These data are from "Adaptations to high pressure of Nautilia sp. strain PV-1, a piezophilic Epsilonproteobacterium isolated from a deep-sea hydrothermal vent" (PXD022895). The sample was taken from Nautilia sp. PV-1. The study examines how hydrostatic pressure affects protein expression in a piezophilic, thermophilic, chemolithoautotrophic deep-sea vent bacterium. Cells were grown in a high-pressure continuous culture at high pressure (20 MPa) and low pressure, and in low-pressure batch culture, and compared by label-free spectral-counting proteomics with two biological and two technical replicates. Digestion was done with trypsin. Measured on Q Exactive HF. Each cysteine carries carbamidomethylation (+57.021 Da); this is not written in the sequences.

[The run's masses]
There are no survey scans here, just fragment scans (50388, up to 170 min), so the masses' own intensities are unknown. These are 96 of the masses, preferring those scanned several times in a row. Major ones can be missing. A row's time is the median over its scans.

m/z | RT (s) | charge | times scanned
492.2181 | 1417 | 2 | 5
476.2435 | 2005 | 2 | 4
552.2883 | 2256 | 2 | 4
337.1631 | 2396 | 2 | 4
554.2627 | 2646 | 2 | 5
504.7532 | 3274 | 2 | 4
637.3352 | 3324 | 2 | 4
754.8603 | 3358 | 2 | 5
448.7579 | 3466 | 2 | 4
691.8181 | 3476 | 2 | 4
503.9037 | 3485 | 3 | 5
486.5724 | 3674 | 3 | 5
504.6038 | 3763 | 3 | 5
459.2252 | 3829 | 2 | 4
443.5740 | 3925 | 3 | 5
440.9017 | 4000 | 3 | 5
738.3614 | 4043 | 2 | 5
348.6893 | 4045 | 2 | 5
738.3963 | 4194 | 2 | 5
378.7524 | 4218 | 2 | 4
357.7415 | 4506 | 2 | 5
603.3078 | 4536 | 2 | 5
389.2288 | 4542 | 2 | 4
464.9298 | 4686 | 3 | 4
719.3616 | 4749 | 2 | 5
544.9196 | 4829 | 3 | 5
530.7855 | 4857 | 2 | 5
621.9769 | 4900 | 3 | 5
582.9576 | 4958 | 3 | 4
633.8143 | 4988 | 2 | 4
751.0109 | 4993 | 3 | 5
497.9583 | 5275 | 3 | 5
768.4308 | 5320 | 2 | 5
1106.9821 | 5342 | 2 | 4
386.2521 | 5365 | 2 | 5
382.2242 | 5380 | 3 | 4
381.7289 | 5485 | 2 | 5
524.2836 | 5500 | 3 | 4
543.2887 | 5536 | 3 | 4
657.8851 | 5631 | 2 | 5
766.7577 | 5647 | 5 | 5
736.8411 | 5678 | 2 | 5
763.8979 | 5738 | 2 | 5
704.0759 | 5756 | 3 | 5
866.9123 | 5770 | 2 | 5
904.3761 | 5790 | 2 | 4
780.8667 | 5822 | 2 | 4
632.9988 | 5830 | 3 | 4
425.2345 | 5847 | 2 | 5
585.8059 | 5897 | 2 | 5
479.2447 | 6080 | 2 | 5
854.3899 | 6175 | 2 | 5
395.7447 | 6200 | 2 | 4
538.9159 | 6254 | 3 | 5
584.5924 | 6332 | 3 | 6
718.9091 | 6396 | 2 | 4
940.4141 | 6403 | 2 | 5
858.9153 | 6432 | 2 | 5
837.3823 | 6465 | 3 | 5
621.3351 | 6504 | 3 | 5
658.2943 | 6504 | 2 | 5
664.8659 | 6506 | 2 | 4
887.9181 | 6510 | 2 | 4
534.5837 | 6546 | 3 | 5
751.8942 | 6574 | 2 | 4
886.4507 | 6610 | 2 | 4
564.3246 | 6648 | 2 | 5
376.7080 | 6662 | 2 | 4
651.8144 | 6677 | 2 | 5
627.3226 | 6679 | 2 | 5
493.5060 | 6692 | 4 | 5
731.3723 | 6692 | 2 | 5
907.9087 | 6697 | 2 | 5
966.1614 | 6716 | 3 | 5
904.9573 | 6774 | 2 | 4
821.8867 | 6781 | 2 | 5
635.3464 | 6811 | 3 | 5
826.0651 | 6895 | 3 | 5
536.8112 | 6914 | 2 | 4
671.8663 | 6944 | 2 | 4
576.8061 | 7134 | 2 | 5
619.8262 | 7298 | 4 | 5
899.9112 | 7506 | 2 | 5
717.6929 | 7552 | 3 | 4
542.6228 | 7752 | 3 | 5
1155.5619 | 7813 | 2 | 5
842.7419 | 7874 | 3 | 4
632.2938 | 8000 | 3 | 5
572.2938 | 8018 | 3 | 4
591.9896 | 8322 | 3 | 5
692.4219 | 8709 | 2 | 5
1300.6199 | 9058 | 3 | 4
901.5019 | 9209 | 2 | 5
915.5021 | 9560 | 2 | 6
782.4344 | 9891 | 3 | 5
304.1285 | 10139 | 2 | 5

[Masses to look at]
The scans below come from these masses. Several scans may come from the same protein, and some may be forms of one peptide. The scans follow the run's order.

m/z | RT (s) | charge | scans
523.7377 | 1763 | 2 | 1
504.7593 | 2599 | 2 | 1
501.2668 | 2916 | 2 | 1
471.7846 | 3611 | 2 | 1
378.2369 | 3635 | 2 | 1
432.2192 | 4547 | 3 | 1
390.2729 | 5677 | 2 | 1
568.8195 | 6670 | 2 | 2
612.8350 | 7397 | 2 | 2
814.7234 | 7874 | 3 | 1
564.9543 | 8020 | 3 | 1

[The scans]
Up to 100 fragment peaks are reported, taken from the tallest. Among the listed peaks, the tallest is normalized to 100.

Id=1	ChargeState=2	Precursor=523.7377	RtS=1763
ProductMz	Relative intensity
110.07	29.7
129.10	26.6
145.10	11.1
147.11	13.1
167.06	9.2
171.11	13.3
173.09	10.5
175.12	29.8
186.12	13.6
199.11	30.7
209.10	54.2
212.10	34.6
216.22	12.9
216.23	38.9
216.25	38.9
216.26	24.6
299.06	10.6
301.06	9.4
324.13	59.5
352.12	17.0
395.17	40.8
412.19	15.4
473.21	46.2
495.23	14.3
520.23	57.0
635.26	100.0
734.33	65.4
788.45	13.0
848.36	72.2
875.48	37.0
Ions assigned:
635.26 y5
848.36 y7
734.33 y6
520.23 y4
473.21 y8 2+
212.10 int(PN)
199.11 b2
175.12 y1
171.11 a2
Suggested sequence: TPNVDNCAR - secure
Source protein: Molybdopterin oxidoreductase (NAMH_1314, B9L5R9, Nautilia profundicola)

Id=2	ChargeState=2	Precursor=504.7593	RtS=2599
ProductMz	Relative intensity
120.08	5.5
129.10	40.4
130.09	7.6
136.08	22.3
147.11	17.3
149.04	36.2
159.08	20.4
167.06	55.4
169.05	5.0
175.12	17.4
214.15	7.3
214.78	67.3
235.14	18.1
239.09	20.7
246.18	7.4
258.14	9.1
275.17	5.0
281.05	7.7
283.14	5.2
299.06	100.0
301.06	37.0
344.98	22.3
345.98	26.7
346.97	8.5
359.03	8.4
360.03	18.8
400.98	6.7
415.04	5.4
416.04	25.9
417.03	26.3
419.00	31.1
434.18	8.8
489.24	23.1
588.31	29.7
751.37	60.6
Ions assigned:
751.37 y6
588.31 y5
489.24 y4
136.08 imm(Y)
159.08 b2
175.12 y1
258.14 b3
Suggested sequence: TGVYVNAER - probable
Source protein: Molybdopterin oxidoreductase (NAMH_1314, B9L5R9, Nautilia profundicola)

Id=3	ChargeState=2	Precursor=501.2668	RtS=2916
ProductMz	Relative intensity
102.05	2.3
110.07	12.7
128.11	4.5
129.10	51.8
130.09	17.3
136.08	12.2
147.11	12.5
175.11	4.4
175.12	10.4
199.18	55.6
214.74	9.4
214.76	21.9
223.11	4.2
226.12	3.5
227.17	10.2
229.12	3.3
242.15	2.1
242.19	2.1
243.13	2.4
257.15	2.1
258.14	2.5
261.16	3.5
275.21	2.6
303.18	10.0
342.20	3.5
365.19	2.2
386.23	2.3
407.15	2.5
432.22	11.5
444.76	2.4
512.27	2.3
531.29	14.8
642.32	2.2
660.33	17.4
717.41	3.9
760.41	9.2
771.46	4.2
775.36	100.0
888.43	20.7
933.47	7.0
Ions assigned:
775.36 y7
199.18 a2
888.43 y8
660.33 y6
531.29 y5
432.22 y4
175.12 y1
227.17 b2
303.18 y3
342.20 b3
229.12 int(ID)
102.05 imm(E)
642.32 y6-H2O
Suggested sequence: IIDEVEAGR - secure
Source protein: Conserved domain protein (NAMH_0189, B9L7K5, Nautilia profundicola)

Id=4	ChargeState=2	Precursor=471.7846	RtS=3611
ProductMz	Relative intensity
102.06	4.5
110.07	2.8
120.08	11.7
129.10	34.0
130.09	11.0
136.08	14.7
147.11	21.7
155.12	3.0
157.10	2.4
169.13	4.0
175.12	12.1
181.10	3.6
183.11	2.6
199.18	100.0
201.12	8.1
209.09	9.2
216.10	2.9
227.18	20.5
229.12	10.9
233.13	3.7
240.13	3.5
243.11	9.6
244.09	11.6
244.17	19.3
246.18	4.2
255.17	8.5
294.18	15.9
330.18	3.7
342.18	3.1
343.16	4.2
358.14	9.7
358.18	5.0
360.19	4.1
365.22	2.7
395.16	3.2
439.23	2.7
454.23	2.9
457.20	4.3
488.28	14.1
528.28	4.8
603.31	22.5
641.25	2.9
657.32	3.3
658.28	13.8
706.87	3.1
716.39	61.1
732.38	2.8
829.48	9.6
Ions assigned:
199.18 a2
716.39 y6
129.10 y1-H2O
603.31 y5
147.11 y1
227.18 b2
488.28 y4
130.09 y1-NH3
229.12 int(ID)
358.14 int(DNQ)
243.11 int(NQ)
829.48 y7
201.12 int(ID-CO)
457.20 int(DNQV)
343.16 int(IDN)
246.18 y2
342.18 int(NQV)
Suggested sequence: LIIDNQVK - probable
Source protein: Hydrolase (NAMH_1022, B9L9W4, Nautilia profundicola)

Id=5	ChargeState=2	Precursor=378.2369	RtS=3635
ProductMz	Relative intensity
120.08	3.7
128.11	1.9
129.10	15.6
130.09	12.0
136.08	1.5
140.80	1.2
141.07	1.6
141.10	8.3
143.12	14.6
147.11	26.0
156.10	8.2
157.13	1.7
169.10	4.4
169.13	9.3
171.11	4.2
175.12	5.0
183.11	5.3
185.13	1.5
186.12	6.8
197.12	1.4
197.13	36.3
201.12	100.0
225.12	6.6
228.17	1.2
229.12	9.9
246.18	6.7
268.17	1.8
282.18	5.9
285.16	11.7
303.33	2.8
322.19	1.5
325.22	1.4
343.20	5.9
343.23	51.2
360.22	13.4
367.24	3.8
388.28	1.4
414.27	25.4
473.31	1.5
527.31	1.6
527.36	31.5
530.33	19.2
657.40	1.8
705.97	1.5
Ions assigned:
201.12 a2
343.23 y3
197.13 int(PV)
527.36 y5
147.11 y1
414.27 y4
129.10 y1-H2O
130.09 y1-NH3
229.12 b2
169.13 int(PV-CO)
141.10 int(AP-CO)
246.18 y2
282.18 int(IAP)
169.10 int(AP)
268.17 int(APV)
157.13 int(IA-CO)
185.13 int(IA)
325.22 y3-H2O
228.17 y2-H2O
Suggested sequence: DIIAPVK - probable
Source protein: Hydrolase (NAMH_1022, B9L9W4, Nautilia profundicola)

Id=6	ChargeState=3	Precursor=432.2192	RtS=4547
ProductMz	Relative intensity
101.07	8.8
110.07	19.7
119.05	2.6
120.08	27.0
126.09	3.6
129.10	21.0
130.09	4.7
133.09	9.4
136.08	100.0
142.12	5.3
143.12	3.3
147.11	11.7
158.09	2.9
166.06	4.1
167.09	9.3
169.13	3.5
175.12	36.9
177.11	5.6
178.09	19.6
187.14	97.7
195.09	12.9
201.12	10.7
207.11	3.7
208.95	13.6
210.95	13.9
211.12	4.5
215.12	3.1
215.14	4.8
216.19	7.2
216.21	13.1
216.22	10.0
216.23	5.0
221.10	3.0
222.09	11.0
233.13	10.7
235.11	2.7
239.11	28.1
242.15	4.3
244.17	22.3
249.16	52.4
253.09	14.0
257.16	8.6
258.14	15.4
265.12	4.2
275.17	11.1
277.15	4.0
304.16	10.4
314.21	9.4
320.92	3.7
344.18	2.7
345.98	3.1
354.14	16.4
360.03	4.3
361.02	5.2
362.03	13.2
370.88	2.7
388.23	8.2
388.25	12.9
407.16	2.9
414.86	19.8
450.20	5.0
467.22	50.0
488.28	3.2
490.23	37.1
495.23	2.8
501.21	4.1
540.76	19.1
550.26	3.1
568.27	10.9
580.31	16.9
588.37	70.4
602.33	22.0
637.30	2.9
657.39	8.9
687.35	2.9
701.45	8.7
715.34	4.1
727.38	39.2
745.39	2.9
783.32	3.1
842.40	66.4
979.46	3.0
Ions assigned:
136.08 imm(Y)
187.14 a2
842.40 y6
249.16 int(LY-CO)
467.22 y3
727.38 y5
490.23 y7 2+
175.12 y1
239.11 int(TH)
120.08 imm(F)
110.07 imm(H)
540.76 y8 2+
580.31 y4
354.14 int(THD)
253.09 int(HD)
568.27 b5
304.16 y2
450.20 y3-NH3
215.14 b2
211.12 int(TH-CO)
501.21 int(THDF)
715.34 b6
277.15 int(LY)
550.26 b5-H2O
979.46 y7
221.10 int(TH-H2O)
158.09 y1-NH3
687.35 a6
Suggested sequence: TITHDFLYER - secure
Source protein: NH(3)-dependent NAD(+) synthetase (nadE, B9L8S4, Nautilia profundicola)

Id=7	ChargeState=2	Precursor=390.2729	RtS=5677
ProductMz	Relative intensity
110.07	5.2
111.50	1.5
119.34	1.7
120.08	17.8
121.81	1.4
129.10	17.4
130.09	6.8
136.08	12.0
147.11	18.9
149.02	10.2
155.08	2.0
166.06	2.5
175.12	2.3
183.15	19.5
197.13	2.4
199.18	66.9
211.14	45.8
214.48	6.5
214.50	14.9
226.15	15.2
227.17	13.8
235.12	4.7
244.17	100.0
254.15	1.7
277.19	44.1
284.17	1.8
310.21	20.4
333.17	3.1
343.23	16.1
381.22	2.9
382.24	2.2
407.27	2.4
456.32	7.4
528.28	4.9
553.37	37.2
Ions assigned:
244.17 y2
199.18 a2
211.14 int(LP)
277.19 y5 2+
553.37 y5
310.21 int(PLV)
183.15 int(LP-CO)
147.11 y1
129.10 y1-H2O
343.23 y3
226.15 y2-H2O
227.17 b2
456.32 y4
130.09 y1-NH3
407.27 int(PLVP)
197.13 int(VP)
Suggested sequence: ILPLVPK - probable
Source protein: Hydrolase (NAMH_1022, B9L9W4, Nautilia profundicola)

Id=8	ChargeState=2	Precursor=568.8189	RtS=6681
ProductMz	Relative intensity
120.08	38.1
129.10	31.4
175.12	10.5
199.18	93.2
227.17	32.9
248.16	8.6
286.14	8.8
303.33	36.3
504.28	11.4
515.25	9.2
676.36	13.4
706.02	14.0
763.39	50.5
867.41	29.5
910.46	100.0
Ions assigned:
910.46 y8
199.18 a2
763.39 y7
120.08 imm(F)
227.17 b2
676.36 y6
504.28 y4
175.12 y1
Suggested sequence: LLFSTASIER - probable
Source protein: Hydrolase (NAMH_1022, B9L9W4, Nautilia profundicola)

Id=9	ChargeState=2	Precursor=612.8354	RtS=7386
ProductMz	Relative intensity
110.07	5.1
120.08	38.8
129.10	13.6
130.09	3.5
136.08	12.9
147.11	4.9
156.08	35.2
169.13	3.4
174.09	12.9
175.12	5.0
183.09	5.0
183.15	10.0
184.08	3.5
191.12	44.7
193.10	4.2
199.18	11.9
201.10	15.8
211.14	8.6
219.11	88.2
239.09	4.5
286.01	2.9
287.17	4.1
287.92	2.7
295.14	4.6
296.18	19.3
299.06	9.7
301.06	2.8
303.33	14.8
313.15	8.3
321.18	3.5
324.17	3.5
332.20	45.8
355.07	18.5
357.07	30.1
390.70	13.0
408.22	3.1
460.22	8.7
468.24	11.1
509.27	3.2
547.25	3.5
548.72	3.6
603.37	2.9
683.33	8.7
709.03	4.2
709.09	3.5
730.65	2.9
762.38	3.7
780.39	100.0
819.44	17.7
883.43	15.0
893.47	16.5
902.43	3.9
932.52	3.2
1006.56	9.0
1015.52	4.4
Ions assigned:
780.39 y7
219.11 b2
332.20 b3
191.12 a2
120.08 imm(F)
893.47 y8
201.10 b2-H2O
129.10 y1-H2O
390.70 y7 2+
468.24 y4
183.15 int(LP-CO)
1006.56 y9
460.22 int(PSQF)
683.33 y6
211.14 int(LP)
313.15 int(PSQ)
147.11 y1
295.14 int(PSQ-H2O)
762.38 y7-H2O
130.09 y1-NH3
321.18 y3
547.25 int(PSQFS)
Suggested sequence: AFLLPSQFSSK - secure
Source protein: NH(3)-dependent NAD(+) synthetase (nadE, B9L8S4, Nautilia profundicola)

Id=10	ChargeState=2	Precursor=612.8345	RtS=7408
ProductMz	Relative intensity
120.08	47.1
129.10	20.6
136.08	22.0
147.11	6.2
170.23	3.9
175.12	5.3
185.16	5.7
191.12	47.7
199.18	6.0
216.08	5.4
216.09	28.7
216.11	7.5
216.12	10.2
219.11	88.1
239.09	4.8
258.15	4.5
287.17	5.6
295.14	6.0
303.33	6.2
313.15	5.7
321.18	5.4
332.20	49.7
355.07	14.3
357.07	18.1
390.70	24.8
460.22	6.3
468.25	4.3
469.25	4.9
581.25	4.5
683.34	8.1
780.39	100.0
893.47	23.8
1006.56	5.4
The same precursor as scan 9 and at about the same time. The peaks in common include scan 9's y1, y3, y4, y6, y7, y7 2+, y8 and y9.
Ions assigned:
780.39 y7
219.11 b2
332.20 b3
191.12 a2
120.08 imm(F)
390.70 y7 2+
893.47 y8
129.10 y1-H2O
683.34 y6
460.22 int(PSQF)
147.11 y1
295.14 int(PSQ-H2O)
313.15 int(PSQ)
321.18 y3
1006.56 y9
468.25 y4
Suggested sequence: AFLLPSQFSSK - secure
Source protein: NH(3)-dependent NAD(+) synthetase (nadE, B9L8S4, Nautilia profundicola)

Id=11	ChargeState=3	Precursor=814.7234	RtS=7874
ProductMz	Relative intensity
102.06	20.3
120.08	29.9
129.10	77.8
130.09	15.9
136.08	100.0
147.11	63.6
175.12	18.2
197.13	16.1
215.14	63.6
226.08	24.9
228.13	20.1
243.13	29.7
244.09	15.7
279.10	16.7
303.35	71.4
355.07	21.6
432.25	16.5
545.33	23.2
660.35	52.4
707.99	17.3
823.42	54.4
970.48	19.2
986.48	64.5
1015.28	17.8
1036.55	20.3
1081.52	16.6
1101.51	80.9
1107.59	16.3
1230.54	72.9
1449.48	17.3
Ions assigned:
136.08 imm(Y)
1101.51 y9
129.10 y1-H2O
1230.54 y10
986.48 y8
147.11 y1
215.14 a2
823.42 y7
660.35 y6
243.13 b2
226.08 int(EN-H2O)
545.33 y5
102.06 a1
228.13 int(NI)
970.48 b8
279.10 int(DY)
1081.52 b9-H2O
432.25 y4
130.09 y1-NH3
244.09 int(EN)
Suggested sequence: EIKENIENELEDYYDLEGVK - secure
Source protein: Hydrolase (NAMH_1022, B9L9W4, Nautilia profundicola)

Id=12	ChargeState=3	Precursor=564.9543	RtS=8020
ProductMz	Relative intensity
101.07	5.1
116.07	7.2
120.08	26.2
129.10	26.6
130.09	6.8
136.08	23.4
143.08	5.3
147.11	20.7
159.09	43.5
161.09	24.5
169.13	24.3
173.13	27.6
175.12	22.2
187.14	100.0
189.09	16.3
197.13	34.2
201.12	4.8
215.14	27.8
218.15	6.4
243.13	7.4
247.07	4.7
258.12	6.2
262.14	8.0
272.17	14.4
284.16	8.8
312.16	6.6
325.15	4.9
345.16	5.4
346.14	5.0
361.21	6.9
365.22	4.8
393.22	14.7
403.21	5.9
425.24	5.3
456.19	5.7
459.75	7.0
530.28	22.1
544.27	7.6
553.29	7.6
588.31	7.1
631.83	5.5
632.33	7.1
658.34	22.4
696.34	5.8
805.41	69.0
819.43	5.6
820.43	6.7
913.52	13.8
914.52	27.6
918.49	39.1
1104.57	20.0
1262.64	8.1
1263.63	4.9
Ions assigned:
805.41 y6
159.09 imm(W)
918.49 y7
215.14 int(IE-CO)
173.13 int(SI-CO)
120.08 imm(F)
161.09 a2
658.34 y5
175.12 y1
530.28 y4
1104.57 y8
189.09 b2
393.22 y3
284.16 b3-H2O
1262.64 y10
544.27 y8-NH3 2+
243.13 int(IE)
588.31 y9 2+
632.33 y10 2+ M+1
459.75 y7 2+
258.12 int(AW)
403.21 y6 2+
696.34 y11 2+
631.83 y10 2+
345.16 int(SAW)
101.07 imm(Q)
201.12 int(SI)
Suggested sequence: TSIESAWLFQHFAR - secure
Source protein: Molybdopterin oxidoreductase (NAMH_1314, B9L5R9, Nautilia profundicola)

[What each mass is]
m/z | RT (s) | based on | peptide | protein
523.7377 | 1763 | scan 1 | TPNVDNCAR | Molybdopterin oxidoreductase (B9L5R9)
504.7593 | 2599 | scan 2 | TGVYVNAER | Molybdopterin oxidoreductase (B9L5R9)
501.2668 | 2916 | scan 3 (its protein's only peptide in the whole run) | IIDEVEAGR | Conserved domain protein (B9L7K5) (rests on one peptide)
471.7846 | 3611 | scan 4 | LIIDNQVK | Hydrolase (B9L9W4)
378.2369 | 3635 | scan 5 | DIIAPVK | Hydrolase (B9L9W4)
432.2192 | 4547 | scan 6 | TITHDFLYER | nadE
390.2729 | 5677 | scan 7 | ILPLVPK | Hydrolase (B9L9W4)
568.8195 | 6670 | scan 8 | LLFSTASIER | Hydrolase (B9L9W4)
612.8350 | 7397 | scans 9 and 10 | AFLLPSQFSSK | nadE
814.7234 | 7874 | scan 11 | EIKENIENELEDYYDLEGVK | Hydrolase (B9L9W4)
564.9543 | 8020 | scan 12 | TSIESAWLFQHFAR | Molybdopterin oxidoreductase (B9L5R9)

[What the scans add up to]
- Scans 1, 2 and 12: 3 peptides of Molybdopterin oxidoreductase (NAMH_1314, B9L5R9, Nautilia profundicola). These scans cover residues 132-145, 150-158 and 455-463 of its 688 residues.
- Scans 4, 5, 7, 8 and 11: 5 peptides of Hydrolase (NAMH_1022, B9L9W4, Nautilia profundicola). These scans cover residues 8-17, 149-168, 247-253, 275-281 and 299-306 of its 381 residues.
- Scans 6, 9 and 10: 2 peptides of NH(3)-dependent NAD(+) synthetase (nadE, B9L8S4, Nautilia profundicola). These scans cover residues 69-79 and 265-274 of its 278 residues.